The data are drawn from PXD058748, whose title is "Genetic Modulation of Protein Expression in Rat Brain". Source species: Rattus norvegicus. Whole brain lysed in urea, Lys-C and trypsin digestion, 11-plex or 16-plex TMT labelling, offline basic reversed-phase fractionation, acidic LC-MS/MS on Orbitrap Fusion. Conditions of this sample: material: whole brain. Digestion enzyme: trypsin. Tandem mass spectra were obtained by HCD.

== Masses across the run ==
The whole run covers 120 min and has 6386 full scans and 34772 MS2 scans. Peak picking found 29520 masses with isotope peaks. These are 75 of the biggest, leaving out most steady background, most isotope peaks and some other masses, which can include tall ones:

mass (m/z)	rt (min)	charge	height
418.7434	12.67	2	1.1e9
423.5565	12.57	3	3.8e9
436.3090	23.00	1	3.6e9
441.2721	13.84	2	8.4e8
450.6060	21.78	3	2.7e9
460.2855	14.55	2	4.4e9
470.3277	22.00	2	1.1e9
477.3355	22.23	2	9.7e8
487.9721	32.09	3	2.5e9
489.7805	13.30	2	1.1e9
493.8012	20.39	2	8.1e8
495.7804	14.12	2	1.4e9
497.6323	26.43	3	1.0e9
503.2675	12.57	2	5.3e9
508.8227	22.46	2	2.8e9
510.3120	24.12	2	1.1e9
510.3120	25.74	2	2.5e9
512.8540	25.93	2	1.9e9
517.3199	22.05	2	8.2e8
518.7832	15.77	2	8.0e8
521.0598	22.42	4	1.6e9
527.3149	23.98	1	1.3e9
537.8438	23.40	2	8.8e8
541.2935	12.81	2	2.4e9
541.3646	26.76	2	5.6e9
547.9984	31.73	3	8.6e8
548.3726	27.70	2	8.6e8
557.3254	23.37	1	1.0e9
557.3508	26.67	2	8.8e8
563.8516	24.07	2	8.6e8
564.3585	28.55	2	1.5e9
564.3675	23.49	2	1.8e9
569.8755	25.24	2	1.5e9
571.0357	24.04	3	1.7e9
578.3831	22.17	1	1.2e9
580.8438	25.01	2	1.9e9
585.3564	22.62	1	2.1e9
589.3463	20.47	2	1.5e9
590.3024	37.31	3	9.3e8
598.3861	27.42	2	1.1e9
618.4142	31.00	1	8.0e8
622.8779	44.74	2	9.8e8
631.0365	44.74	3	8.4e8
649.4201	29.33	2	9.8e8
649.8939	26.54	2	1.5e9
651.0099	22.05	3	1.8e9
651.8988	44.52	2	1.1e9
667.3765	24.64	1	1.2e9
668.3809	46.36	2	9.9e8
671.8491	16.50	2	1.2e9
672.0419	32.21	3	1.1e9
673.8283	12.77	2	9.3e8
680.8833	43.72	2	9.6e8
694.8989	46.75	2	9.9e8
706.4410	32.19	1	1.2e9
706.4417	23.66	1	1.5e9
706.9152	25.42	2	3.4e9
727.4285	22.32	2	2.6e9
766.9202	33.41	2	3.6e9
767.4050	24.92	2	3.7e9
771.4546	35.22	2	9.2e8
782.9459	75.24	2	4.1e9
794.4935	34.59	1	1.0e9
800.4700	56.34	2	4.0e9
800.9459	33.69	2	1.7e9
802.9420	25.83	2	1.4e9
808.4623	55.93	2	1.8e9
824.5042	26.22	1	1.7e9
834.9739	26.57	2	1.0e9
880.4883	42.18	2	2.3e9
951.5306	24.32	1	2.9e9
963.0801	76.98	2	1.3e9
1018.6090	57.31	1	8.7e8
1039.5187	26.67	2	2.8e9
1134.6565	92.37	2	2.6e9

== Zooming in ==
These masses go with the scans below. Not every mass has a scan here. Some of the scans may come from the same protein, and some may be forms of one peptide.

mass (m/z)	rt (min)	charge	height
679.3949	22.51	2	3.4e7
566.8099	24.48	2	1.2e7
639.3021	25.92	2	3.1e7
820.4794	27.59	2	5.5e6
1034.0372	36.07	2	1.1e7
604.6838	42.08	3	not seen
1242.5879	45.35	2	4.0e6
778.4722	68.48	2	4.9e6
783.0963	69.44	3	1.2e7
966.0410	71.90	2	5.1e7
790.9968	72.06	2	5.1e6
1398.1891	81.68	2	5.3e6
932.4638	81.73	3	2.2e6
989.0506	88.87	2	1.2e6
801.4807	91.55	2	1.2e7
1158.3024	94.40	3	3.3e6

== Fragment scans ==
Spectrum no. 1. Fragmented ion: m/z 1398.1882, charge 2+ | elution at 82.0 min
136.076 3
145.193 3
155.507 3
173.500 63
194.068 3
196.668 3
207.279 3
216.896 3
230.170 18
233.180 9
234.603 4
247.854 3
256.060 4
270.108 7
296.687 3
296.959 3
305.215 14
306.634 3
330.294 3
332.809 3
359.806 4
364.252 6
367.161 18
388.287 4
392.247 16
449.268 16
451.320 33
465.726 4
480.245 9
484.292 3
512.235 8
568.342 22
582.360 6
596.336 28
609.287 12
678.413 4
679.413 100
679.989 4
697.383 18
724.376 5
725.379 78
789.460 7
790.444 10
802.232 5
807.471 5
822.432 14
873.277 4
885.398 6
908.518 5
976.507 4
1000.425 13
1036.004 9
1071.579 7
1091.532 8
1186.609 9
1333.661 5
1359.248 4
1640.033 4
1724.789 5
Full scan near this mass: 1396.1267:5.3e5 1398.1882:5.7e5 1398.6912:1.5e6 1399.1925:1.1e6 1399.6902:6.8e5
Assignment: [TMTpro]-SGFEPPGDIEFEDYTQPMK[TMTpro] (very strong)
Explained peaks:
136.076	imm. Y
270.108	internal-PGD
305.215	tag ion
364.252	a1
367.161	internal-PPGD
392.247	b1
449.268	b2
451.320	y1
480.245	internal-PPGDI
512.235	internal-PGDIE
568.342	a3
582.360	y2
596.336	b3
609.287	internal-PPGDIE
679.413	y3
697.383	a4
725.379	b4
789.460	y4-H2O
790.444	y4-NH3
807.471	y4
822.432	b5
908.518	y5
976.507	b7
1036.004	y15++
1071.579	y6
1091.532	b8
1186.609	y7
1333.661	b10
1724.789	b13

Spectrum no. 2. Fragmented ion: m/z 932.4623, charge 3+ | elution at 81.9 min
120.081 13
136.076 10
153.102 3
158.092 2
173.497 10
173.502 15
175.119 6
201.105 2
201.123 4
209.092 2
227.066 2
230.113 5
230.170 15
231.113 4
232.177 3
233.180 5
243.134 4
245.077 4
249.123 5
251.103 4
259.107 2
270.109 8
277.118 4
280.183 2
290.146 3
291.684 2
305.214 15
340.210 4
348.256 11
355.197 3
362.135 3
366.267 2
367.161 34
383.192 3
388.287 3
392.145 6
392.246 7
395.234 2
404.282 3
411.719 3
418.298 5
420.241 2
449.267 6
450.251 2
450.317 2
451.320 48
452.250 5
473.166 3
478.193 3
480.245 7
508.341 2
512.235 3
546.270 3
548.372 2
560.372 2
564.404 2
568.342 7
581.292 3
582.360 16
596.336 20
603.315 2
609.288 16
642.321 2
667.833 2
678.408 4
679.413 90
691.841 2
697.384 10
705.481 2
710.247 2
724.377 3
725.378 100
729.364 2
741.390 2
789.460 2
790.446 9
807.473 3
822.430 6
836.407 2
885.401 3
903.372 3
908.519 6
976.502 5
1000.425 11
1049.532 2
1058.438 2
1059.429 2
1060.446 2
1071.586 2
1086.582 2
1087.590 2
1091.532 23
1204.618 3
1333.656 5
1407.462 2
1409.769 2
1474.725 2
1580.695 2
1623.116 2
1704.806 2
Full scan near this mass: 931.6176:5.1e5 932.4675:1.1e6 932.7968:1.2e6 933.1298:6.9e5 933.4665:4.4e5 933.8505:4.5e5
The same neutral mass as scan 1, at another charge and at about the same time. Recurring here: that scan's b8, b10, y1, y2, y3, y4, y5 and y6.
Assignment: [TMTpro]-SGFEPPGDIEFEDYTQPMK[TMTpro] (very strong)
Explained peaks:
120.081	imm. F
136.076	imm. Y
227.066	internal-ED-H2O
230.113	internal-TQ
243.134	internal-IE
245.077	internal-ED
249.123	internal-FE-CO
259.107	internal-FE-H2O
270.109	internal-PGD
277.118	internal-FE
291.684	y2++
305.214	tag ion
340.210	y3++
367.161	internal-PPGD
383.192	internal-PGDI
392.145	internal-FED
392.246	b1
449.267	b2
451.320	y1
480.245	internal-PPGDI
512.235	internal-PGDIE
568.342	a3
582.360	y2
596.336	b3
609.288	internal-PPGDIE
679.413	y3
697.384	a4
725.378	b4
789.460	y4-H2O
790.446	y4-NH3
807.473	y4
822.430	b5
908.519	y5
976.502	b7
1071.586	y6
1091.532	b8
1204.618	b9
1333.656	b10

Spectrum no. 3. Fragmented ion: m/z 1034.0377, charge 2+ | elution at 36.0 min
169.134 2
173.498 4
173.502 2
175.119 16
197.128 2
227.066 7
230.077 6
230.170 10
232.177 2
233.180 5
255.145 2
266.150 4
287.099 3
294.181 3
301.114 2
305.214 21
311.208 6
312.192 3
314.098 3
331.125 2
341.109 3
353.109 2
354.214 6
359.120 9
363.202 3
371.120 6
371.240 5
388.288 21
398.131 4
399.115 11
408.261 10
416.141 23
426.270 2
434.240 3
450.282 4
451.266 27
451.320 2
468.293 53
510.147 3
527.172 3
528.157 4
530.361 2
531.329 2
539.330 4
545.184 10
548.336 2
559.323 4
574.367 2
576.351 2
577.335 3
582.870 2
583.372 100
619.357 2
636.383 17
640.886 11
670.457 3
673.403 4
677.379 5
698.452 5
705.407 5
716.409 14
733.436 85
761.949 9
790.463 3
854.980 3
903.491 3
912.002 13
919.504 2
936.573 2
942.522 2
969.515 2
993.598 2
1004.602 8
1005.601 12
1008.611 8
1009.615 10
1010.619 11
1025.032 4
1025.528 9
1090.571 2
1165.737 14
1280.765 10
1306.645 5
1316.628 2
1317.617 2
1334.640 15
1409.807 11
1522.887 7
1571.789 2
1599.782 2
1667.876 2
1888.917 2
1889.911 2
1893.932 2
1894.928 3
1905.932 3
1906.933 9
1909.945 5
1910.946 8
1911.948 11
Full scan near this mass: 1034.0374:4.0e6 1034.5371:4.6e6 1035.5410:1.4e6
Assignment: [Acetyl]-SDNGELEDK[TMTpro]PPAPPVR (very strong)
Explained peaks:
169.134	internal-PV-CO
175.119	y1
197.128	internal-PV
227.066	b2-H2O
230.077	internal-DN
266.150	internal-PPA
287.099	internal-DNG
294.181	internal-PPV
301.114	internal-NGE
305.214	tag ion
331.125	a3
341.109	b3-H2O
354.214	y3-NH3
359.120	b3
363.202	internal-PPAP
371.240	y3
398.131	b4-H2O
399.115	b4-NH3
416.141	b4
450.282	y4-H2O
451.266	y4-NH3
468.293	y4
527.172	b5-H2O
528.157	b5-NH3
530.361	internal-K[TMTpro]P
539.330	y5
545.184	b5
548.336	internal-DK[TMTpro]
559.323	internal-PPAPPV
583.372	y8++
619.357	y6-NH3
636.383	y6
640.886	y9++
677.379	internal-EDK[TMTpro]
698.452	internal-K[TMTpro]PPA
705.407	y10++
716.409	y7-NH3
733.436	y7
761.949	y11++
790.463	internal-LEDK[TMTpro]
854.980	y13++
903.491	y14-NH3++
912.002	y14++
969.515	y15++
1025.032	precursor-H2O++
1025.528	precursor-NH3++
1165.737	y8
1280.765	y9
1306.645	a9
1316.628	b9-H2O
1317.617	b9-NH3
1334.640	b9
1409.807	y10
1522.887	y11
1571.789	a12
1599.782	b12

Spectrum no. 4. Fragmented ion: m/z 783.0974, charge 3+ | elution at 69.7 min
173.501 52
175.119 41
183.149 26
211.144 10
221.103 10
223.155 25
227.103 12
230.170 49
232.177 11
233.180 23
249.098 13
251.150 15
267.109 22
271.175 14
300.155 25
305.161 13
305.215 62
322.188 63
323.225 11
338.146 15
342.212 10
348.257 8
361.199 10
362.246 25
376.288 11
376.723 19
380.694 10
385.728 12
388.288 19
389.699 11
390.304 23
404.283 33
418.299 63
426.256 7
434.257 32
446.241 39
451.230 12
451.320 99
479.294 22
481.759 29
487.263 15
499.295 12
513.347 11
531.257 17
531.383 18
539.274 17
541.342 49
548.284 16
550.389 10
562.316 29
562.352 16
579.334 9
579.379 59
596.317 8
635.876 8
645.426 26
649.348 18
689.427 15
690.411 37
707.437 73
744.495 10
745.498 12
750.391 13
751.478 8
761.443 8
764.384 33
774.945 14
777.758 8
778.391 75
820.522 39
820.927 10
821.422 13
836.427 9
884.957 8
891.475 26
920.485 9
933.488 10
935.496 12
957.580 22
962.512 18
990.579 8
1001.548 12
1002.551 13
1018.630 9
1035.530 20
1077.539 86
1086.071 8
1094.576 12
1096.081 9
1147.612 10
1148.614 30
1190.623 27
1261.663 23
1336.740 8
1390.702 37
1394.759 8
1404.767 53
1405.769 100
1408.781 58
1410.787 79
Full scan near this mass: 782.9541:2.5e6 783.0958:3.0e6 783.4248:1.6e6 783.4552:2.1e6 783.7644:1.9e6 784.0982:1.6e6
Assignment: [TMTpro]-EQSELADLAEHIQQK[TMTpro] (very strong)
Explained peaks:
300.155	internal-LAD
305.215	tag ion
338.146	internal-AEH
434.257	b1
451.230	internal-LAEH
451.320	y1
479.294	y5++
562.316	b2
562.352	y2-NH3
579.334	y7++
579.379	y2
635.876	y8++
649.348	b3
689.427	y3-H2O
690.411	y3-NH3
707.437	y3
750.391	a4
764.384	b11++
778.391	b4
820.522	y4
820.927	b12++
821.422	b12++ 13C
884.957	b13++
891.475	b5
957.580	y5
962.512	b6
1077.539	b7
1190.623	b8
1261.663	b9
1390.702	b10

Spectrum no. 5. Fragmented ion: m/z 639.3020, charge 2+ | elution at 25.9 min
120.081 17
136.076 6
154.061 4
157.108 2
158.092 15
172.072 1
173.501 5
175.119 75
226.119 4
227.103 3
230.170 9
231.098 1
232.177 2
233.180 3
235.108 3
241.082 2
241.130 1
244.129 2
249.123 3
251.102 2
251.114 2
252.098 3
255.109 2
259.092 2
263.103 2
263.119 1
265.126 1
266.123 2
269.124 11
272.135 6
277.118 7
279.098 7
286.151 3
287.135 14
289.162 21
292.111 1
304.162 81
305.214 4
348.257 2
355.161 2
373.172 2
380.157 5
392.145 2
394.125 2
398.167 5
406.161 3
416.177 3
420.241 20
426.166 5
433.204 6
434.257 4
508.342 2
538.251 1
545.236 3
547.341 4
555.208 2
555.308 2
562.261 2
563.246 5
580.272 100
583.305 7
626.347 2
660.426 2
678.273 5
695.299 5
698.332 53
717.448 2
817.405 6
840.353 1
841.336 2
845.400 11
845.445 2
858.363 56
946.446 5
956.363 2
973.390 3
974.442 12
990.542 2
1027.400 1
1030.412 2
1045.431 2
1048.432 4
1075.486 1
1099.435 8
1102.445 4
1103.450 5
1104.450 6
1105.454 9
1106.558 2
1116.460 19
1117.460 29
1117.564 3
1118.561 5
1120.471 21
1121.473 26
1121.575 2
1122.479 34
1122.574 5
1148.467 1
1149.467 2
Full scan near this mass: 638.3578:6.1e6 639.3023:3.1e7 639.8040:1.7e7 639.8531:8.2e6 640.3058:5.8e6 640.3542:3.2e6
Assignment: [TMTpro]-DYDFEER (very strong)
Explained peaks:
120.081	imm. F
136.076	imm. Y
157.108	y1-H2O
158.092	y1-NH3
175.119	y1
231.098	internal-EE-CO
235.108	internal-DF-CO
241.082	internal-EE-H2O
249.123	internal-FE-CO
251.102	internal-YD-CO
259.092	internal-EE
263.103	internal-DF
277.118	internal-FE
279.098	internal-YD
286.151	y2-H2O
287.135	y2-NH3
304.162	y2
305.214	tag ion
392.145	internal-DFE
406.161	internal-FEE
416.177	y3-NH3
420.241	b1
426.166	internal-YDF
433.204	y3
555.208	internal-YDFE
555.308	a2
562.261	y4-H2O
563.246	y4-NH3
580.272	y4
583.305	b2
678.273	y5-NH3
695.299	y5
698.332	b3
817.405	a4
840.353	y6-H2O
841.336	y6-NH3
845.400	b4
858.363	y6
946.446	a5
974.442	b5
Further peaks fit a co-eluting peptide: [TMTpro]-ELLGTGDNR, charge 2, m/z 639.85; its peaks: y2 289.162, b2 547.341, b3 660.426, b4 717.448, y8 845.445, b7 990.542

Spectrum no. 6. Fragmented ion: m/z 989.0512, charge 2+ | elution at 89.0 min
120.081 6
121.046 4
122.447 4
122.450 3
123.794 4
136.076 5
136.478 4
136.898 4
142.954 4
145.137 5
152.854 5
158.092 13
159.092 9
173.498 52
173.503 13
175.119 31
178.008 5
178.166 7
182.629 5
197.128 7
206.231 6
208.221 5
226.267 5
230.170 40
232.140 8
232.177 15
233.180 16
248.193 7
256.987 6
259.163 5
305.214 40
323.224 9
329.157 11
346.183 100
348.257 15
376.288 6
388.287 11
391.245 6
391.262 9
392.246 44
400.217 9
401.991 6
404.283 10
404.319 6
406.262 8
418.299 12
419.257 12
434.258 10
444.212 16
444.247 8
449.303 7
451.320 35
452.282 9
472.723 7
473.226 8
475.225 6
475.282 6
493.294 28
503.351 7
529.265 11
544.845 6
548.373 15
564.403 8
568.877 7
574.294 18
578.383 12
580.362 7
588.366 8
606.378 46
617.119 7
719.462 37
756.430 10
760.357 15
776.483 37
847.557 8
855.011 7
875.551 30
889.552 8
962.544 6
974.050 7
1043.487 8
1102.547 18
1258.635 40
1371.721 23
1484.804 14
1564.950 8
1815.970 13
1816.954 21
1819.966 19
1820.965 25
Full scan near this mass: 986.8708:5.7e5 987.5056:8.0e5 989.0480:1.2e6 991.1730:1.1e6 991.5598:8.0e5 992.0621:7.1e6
Assignment: [TMTpro]-STLLGVLTQGELDNGR (very strong)
Explained peaks:
158.092	y1-NH3
175.119	y1
232.140	y2
305.214	tag ion
329.157	y3-NH3
346.183	y3
392.246	b1
400.217	internal-LTQG
475.282	b2-H2O
493.294	b2
574.294	y5
578.383	a3
588.366	b3-H2O
606.378	b3
719.462	b4
760.357	y7
776.483	b5
847.557	a6
875.551	b6
1102.547	y10
1258.635	y12
1371.721	y13
1484.804	y14

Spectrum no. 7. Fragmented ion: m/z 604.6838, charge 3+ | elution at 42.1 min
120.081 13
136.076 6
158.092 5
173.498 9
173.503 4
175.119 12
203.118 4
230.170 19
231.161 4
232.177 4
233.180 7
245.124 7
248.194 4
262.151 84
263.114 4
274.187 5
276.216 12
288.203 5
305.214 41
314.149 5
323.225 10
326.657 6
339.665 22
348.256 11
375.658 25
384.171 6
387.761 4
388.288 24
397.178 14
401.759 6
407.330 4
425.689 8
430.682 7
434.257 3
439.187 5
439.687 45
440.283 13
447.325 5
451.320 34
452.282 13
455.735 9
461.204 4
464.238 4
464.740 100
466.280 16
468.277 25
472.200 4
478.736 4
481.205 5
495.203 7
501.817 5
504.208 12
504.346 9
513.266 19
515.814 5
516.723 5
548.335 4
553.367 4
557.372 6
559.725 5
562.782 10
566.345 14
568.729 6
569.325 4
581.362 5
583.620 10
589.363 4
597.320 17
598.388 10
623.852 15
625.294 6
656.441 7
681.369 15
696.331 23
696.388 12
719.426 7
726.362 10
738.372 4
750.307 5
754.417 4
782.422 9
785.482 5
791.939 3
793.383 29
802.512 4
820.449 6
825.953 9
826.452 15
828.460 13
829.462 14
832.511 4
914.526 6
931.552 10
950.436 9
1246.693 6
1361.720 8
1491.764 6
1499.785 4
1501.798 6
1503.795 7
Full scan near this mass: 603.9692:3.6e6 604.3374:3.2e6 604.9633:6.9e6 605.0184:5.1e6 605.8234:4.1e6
Assignment: [TMTpro]-RLVEEVTDDK[TMTpro] (very strong)
Explained peaks:
231.161	b1++
305.214	tag ion
401.759	b4++
451.320	y1
466.280	b5++
515.814	b6++
548.335	y2-H2O
557.372	b2-NH3
566.345	y2
623.852	b8++
656.441	b3-NH3
681.369	y3
782.422	y4
785.482	b4-NH3
802.512	b4
914.526	b5-NH3
931.552	b5
1246.693	b8
1361.720	b9

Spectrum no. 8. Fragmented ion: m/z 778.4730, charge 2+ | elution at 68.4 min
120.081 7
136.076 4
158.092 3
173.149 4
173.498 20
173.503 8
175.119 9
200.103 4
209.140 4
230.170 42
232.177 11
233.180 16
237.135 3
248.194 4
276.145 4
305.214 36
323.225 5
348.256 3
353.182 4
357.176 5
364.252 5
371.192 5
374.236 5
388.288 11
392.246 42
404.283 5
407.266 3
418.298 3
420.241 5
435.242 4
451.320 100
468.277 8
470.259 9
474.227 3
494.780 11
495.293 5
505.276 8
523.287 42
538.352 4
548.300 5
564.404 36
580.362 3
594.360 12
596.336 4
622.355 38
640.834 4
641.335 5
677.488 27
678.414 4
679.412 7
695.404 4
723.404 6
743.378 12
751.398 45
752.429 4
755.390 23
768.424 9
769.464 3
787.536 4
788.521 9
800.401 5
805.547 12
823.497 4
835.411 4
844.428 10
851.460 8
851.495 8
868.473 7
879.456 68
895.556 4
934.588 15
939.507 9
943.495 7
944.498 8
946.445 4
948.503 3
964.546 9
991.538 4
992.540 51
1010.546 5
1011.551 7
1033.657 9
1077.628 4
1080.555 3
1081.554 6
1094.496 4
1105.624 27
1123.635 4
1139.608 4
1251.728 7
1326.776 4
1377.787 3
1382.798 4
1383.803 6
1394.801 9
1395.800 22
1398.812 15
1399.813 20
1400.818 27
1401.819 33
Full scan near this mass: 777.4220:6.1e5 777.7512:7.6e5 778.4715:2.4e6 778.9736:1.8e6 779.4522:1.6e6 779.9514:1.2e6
Assignment: [TMTpro]-SMVEQLIK[TMTpro] (very strong)
Explained peaks:
305.214	tag ion
353.182	internal-EQL-H2O
357.176	internal-VEQ
364.252	a1
371.192	internal-EQL
392.246	b1
451.320	y1
470.259	internal-VEQL
495.293	a2
505.276	b2-H2O
523.287	b2
564.404	y2
594.360	a3
622.355	b3
677.488	y3
723.404	a4
751.398	b4
769.464	precursor-H2O++
787.536	y4-H2O
788.521	y4-NH3
805.547	y4
851.460	a5
879.456	b5
934.588	y5
964.546	a6
992.540	b6
1033.657	y6
1077.628	a7
1105.624	b7

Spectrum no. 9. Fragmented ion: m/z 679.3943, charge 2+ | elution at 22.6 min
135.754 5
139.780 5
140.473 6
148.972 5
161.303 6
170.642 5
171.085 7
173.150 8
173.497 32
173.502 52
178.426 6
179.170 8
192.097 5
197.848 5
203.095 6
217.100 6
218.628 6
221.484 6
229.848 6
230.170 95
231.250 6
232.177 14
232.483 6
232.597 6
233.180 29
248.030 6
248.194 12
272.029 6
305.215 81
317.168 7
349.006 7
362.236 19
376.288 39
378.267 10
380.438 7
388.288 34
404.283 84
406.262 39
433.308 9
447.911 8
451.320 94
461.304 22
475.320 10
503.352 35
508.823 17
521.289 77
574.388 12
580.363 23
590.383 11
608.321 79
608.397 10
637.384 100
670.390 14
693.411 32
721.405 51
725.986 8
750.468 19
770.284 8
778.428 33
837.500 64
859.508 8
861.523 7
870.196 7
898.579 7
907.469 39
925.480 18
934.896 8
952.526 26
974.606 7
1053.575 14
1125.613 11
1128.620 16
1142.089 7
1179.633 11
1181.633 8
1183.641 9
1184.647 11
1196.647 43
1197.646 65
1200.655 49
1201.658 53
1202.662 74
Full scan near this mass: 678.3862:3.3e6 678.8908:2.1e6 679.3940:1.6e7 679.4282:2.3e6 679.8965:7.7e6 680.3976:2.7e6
Assignment: [TMTpro]-TDSIGEK[TMTpro] (strong); alternatively [TMTpro]-TDSLGEK[TMTpro] (very weak)
Leucine and isoleucine cannot be told apart here.
Explained peaks (best match):
305.215	tag ion
378.267	a1
406.262	b1
433.308	y1-H2O
451.320	y1
521.289	b2
580.363	y2
608.321	b3
637.384	y3
670.390	precursor-H2O++
693.411	a4
721.405	b4
750.468	y4
778.428	b5
837.500	y5
907.469	b6
952.526	y6

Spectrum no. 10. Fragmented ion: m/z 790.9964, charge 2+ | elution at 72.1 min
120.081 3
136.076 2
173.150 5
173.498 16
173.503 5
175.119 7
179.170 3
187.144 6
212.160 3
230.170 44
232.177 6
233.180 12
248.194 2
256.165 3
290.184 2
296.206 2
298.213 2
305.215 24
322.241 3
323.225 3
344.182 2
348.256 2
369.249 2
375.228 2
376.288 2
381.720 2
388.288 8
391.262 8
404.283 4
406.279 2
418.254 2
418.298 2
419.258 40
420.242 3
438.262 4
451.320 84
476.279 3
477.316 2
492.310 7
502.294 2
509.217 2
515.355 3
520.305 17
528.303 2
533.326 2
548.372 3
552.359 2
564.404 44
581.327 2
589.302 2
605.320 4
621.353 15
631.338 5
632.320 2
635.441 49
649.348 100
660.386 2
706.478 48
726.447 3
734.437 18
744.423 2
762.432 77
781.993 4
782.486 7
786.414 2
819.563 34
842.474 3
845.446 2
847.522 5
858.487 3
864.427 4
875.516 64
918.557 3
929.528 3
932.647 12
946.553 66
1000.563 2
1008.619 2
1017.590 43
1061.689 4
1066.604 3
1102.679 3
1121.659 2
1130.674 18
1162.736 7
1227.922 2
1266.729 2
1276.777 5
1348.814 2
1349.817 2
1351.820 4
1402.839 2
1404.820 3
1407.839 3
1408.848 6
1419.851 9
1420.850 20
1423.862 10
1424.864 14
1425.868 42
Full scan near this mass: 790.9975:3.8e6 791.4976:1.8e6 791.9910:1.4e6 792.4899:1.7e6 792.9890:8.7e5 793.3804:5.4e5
Assignment: [TMTpro]-NTEILAALK[TMTpro] (very strong)
Explained peaks:
256.165	internal-LAA
298.213	internal-ILA
305.215	tag ion
344.182	internal-TEI
369.249	internal-ILAA
391.262	a1
419.258	b1
451.320	y1
492.310	a2
502.294	b2-H2O
520.305	b2
564.404	y2
621.353	a3
631.338	b3-H2O
632.320	b3-NH3
635.441	y3
649.348	b3
706.478	y4
734.437	a4
744.423	b4-H2O
762.432	b4
781.993	precursor-H2O++
782.486	precursor-NH3++
819.563	y5
847.522	a5
858.487	b5-NH3
875.516	b5
918.557	a6
929.528	b6-NH3
932.647	y6
946.553	b6
1000.563	b7-NH3
1017.590	b7
1061.689	y7
1102.679	a8
1130.674	b8
1162.736	y8

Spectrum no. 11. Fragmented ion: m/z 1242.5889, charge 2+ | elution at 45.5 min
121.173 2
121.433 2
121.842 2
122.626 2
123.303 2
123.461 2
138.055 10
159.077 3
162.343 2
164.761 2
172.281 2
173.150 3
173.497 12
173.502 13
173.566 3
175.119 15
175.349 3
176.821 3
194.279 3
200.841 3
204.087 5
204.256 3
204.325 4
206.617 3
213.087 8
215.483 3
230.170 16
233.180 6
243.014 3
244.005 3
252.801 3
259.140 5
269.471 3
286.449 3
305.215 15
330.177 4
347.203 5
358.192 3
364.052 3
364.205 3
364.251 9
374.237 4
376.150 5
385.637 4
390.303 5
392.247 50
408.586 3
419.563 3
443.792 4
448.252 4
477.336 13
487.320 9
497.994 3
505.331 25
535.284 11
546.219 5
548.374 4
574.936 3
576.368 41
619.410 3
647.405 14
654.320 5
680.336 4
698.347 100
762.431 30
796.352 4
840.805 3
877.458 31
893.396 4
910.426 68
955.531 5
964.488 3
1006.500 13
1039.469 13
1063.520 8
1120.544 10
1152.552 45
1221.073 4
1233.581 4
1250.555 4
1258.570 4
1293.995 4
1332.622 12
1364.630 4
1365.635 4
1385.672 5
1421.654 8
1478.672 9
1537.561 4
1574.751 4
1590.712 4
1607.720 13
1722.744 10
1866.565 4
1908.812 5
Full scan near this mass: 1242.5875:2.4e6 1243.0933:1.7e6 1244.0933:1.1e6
Assignment: [TMTpro]-SLAADDEGGPDLEPDYSTATR (very strong)
Explained peaks:
175.119	y1
213.087	internal-PD
259.140	y2-NH3
305.215	tag ion
330.177	y3-NH3
347.203	y3
364.251	a1
376.150	internal-PDY
392.247	b1
448.252	y4
477.336	a2
487.320	b2-H2O
505.331	b2
535.284	y5
548.374	a3
576.368	b3
619.410	a4
647.405	b4
680.336	y6-H2O
698.347	y6
762.431	b5
796.352	y7-NH3
877.458	b6
893.396	y8-NH3
910.426	y8
1006.500	b7
1039.469	y9
1063.520	b8
1120.544	b9
1152.552	y10
1233.581	precursor-H2O++
1250.555	y11-NH3
1332.622	b11
1364.630	y12
1365.635	y12 13C
1421.654	y13
1478.672	y14
1574.751	b13
1607.720	y15
1722.744	y16
1908.812	y18

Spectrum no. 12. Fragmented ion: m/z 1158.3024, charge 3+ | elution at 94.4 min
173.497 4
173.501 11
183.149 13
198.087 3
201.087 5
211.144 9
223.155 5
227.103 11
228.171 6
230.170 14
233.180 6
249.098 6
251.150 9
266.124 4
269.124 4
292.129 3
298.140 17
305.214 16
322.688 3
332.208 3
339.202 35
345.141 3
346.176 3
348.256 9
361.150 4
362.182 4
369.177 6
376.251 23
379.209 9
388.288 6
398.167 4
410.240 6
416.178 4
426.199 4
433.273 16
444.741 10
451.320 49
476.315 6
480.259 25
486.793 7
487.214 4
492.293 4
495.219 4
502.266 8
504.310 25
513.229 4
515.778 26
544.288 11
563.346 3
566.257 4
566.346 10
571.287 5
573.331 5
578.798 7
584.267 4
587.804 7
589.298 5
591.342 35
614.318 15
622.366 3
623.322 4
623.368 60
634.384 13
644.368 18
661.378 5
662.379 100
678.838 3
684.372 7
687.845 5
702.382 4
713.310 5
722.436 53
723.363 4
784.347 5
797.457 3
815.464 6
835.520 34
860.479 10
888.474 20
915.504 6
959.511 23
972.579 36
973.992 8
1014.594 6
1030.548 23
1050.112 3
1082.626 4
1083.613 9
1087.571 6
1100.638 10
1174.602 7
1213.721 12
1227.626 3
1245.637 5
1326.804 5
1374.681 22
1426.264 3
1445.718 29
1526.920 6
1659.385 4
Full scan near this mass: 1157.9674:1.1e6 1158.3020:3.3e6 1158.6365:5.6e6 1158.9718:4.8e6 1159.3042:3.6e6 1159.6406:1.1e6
Assignment: [TMTpro]-AGASAPEAAGSAEAPLQYSLLLQHLVGDK[TMTpro] (very strong)
Explained peaks:
183.149	internal-PL-CO
201.087	internal-EA
211.144	internal-PL
223.155	internal-HL-CO
227.103	internal-PE
251.150	internal-HL
266.124	internal-QH
292.129	internal-QY
298.140	internal-APE
305.214	tag ion
339.202	internal-PLQ
345.141	internal-GSAE
348.256	a1
369.177	internal-APEA
376.251	b1
379.209	internal-LQH
410.240	internal-APLQ
426.199	internal-PEAAG
433.273	b2
451.320	y1
476.315	a3
486.793	y6++
492.293	internal-LLQH
502.266	internal-PLQY
504.310	b3
513.229	internal-PEAAGS
563.346	a4
566.346	y2
573.331	b4-H2O
589.298	internal-PLQYS
591.342	b4
623.368	y3
634.384	a5
644.368	b5-H2O
662.379	b5
702.382	internal-PLQYSL
722.436	y4
835.520	y5
860.479	a7
888.474	b7
959.511	b8
972.579	y6
1014.594	y15++
1030.548	b9
1050.112	y16++
1082.626	y7-H2O
1083.613	y7-NH3
1087.571	b10
1100.638	y7
1174.602	b11
1213.721	y8
1227.626	b12-H2O
1245.637	b12
1326.804	y9
1374.681	b13
1445.718	b14
1526.920	y11

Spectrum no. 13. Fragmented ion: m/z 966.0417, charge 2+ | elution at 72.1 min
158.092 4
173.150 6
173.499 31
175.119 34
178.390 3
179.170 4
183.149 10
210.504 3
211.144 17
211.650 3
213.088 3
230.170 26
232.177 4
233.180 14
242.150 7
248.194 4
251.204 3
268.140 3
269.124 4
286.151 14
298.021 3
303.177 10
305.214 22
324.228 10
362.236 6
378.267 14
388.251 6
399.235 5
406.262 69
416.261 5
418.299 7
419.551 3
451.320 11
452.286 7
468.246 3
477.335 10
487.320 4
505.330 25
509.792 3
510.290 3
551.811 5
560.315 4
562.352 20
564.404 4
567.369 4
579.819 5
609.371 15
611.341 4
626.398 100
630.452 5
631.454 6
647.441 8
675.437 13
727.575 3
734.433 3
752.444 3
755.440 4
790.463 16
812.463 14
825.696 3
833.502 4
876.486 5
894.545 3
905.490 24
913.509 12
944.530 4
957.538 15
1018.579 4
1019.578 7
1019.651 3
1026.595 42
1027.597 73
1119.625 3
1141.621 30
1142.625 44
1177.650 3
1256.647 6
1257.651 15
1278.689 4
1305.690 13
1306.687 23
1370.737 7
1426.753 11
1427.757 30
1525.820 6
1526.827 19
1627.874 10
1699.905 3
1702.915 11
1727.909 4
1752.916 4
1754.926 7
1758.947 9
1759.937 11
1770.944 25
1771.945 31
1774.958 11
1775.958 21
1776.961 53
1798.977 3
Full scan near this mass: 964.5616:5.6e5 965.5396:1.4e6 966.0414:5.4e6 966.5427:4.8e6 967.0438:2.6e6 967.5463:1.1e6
Assignment: [TMTpro]-TVGIDDLTGEPLIQR (very strong)
Explained peaks:
158.092	y1-NH3
175.119	y1
183.149	internal-PL-CO
211.144	internal-PL
242.150	internal-IQ
286.151	y2-NH3
303.177	y2
305.214	tag ion
324.228	internal-PLI
378.267	a1
399.235	y3-NH3
406.262	b1
416.261	y3
452.286	internal-PLIQ
477.335	a2
487.320	b2-H2O
505.330	b2
562.352	b3
609.371	y5-NH3
626.398	y5
647.441	a4
675.437	b4
755.440	y6
790.463	b5
812.463	y7
905.490	b6
913.509	y8
957.538	precursor-NH3++
1018.579	b7
1026.595	y9
1119.625	b8
1141.621	y10
1256.647	y11
1305.690	b10
1426.753	y13
1525.820	y14

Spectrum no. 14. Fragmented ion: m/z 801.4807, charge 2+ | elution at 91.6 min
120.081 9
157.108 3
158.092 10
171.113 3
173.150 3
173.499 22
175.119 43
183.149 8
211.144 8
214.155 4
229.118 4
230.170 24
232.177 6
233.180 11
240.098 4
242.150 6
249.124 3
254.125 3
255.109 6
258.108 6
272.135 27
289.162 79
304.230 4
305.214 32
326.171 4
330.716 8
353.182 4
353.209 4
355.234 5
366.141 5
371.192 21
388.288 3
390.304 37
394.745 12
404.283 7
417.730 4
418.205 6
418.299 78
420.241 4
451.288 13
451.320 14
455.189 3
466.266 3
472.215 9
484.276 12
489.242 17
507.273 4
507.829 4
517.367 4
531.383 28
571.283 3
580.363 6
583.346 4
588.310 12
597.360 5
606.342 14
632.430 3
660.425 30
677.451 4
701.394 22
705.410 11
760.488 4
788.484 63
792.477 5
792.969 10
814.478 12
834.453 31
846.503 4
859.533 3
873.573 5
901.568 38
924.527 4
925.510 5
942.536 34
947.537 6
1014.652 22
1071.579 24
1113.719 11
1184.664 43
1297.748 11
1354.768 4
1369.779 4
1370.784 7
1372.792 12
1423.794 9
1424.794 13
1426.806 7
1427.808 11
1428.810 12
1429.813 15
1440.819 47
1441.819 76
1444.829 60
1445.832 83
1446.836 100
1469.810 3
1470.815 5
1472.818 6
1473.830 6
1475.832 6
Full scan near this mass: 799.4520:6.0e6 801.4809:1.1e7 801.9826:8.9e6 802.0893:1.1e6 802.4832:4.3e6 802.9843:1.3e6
Assignment: [TMTpro]-LLEQILVAENR (very strong)
Explained peaks:
157.108	y1-H2O
158.092	y1-NH3
171.113	internal-VA
175.119	y1
214.155	internal-QI-CO
240.098	internal-EQ-H2O
242.150	internal-QI
258.108	internal-EQ
272.135	y2-NH3
289.162	y2
305.214	tag ion
353.182	internal-LEQ-H2O
355.234	internal-QIL
371.192	internal-LEQ
390.304	a1
418.205	y3
418.299	b1
472.215	y4-NH3
484.276	internal-LEQI
489.242	y4
531.383	b2
571.283	y5-NH3
588.310	y5
632.430	a3
660.425	b3
701.394	y6
760.488	a4
788.484	b4
792.477	precursor-H2O++
792.969	precursor-NH3++
814.478	y7
873.573	a5
901.568	b5
924.527	y8-H2O
925.510	y8-NH3
942.536	y8
1014.652	b6
1071.579	y9
1113.719	b7
1184.664	y10

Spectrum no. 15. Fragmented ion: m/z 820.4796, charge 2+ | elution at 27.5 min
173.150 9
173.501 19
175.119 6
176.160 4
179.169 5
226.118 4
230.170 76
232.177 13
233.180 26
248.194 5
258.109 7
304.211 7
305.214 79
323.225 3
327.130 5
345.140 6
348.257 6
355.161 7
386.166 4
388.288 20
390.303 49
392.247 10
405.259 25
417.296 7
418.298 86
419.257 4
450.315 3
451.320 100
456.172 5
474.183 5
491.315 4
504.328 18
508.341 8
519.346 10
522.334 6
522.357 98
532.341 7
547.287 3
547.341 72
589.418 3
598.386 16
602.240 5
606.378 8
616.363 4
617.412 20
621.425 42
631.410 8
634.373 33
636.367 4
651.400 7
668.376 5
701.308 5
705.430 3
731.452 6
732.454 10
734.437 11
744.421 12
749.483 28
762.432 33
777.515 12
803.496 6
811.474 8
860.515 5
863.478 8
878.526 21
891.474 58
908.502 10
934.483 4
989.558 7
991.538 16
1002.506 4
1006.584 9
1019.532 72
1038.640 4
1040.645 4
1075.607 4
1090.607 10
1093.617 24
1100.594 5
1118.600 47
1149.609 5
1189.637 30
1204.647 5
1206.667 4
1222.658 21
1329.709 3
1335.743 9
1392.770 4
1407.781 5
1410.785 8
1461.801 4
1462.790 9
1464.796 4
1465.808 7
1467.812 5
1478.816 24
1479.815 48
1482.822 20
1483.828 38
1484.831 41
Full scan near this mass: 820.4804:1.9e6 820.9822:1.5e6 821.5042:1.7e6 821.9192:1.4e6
Assignment: [TMTpro]-IESQEQVAK[TMTpro] (very strong)
Explained peaks:
258.109	internal-QE
305.214	tag ion
327.130	internal-ESQ-H2O
345.140	internal-ESQ
386.166	internal-QEQ
390.303	a1
418.298	b1
451.320	y1
474.183	internal-ESQE
519.346	a2
522.357	y2
547.341	b2
606.378	a3
616.363	b3-H2O
621.425	y3
634.373	b3
732.454	y4-NH3
734.437	a4
744.421	b4-H2O
749.483	y4
762.432	b4
811.474	precursor-H2O++
860.515	y5-H2O
863.478	a5
878.526	y5
891.474	b5
989.558	y6-NH3
991.538	a6
1002.506	b6-NH3
1006.584	y6
1019.532	b6
1075.607	y7-H2O
1090.607	a7
1093.617	y7
1100.594	b7-H2O
1118.600	b7
1189.637	b8
1204.647	y8-H2O
1222.658	y8

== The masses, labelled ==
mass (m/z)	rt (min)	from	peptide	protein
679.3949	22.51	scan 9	[TMTpro]-TDSIGEK[TMTpro]	Mon2
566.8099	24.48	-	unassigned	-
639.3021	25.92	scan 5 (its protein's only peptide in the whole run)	[TMTpro]-DYDFEER	Zmat2 (rests on one peptide)
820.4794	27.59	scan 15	[TMTpro]-IESQEQVAK[TMTpro]	Trim56
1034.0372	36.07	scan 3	[Acetyl]-SDNGELEDK[TMTpro]PPAPPVR	Pak2
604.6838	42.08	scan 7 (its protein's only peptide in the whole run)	[TMTpro]-RLVEEVTDDK[TMTpro]	Hddc3 (rests on one peptide)
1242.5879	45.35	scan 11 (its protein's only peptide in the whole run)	[TMTpro]-SLAADDEGGPDLEPDYSTATR	Arvcf (rests on one peptide)
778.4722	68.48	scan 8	[TMTpro]-SMVEQLIK[TMTpro]	Ecpas
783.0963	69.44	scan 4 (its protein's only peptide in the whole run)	[TMTpro]-EQSELADLAEHIQQK[TMTpro]	Cog3 (rests on one peptide)
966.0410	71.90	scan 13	[TMTpro]-TVGIDDLTGEPLIQR	Ak3
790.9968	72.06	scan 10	[TMTpro]-NTEILAALK[TMTpro]	Mon2
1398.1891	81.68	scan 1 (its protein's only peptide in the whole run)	[TMTpro]-SGFEPPGDIEFEDYTQPMK[TMTpro]	Fnbp1 (rests on one peptide)
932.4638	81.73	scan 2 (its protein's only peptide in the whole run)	[TMTpro]-SGFEPPGDIEFEDYTQPMK[TMTpro]	Fnbp1 (rests on one peptide)
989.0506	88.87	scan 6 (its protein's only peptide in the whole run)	[TMTpro]-STLLGVLTQGELDNGR	Gtpbp2 (rests on one peptide)
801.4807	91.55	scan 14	[TMTpro]-LLEQILVAENR	Sarm1
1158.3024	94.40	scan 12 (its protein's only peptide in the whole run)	[TMTpro]-AGASAPEAAGSAEAPLQYSLLLQHLVGDK[TMTpro]	Timm22 (rests on one peptide)

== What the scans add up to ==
- Scans 9 and 10: 2 peptides of Protein MON2 homolog (Mon2, D3ZCG3). These scans cover residues 53-61 and 1211-1217 of its 1715 residues.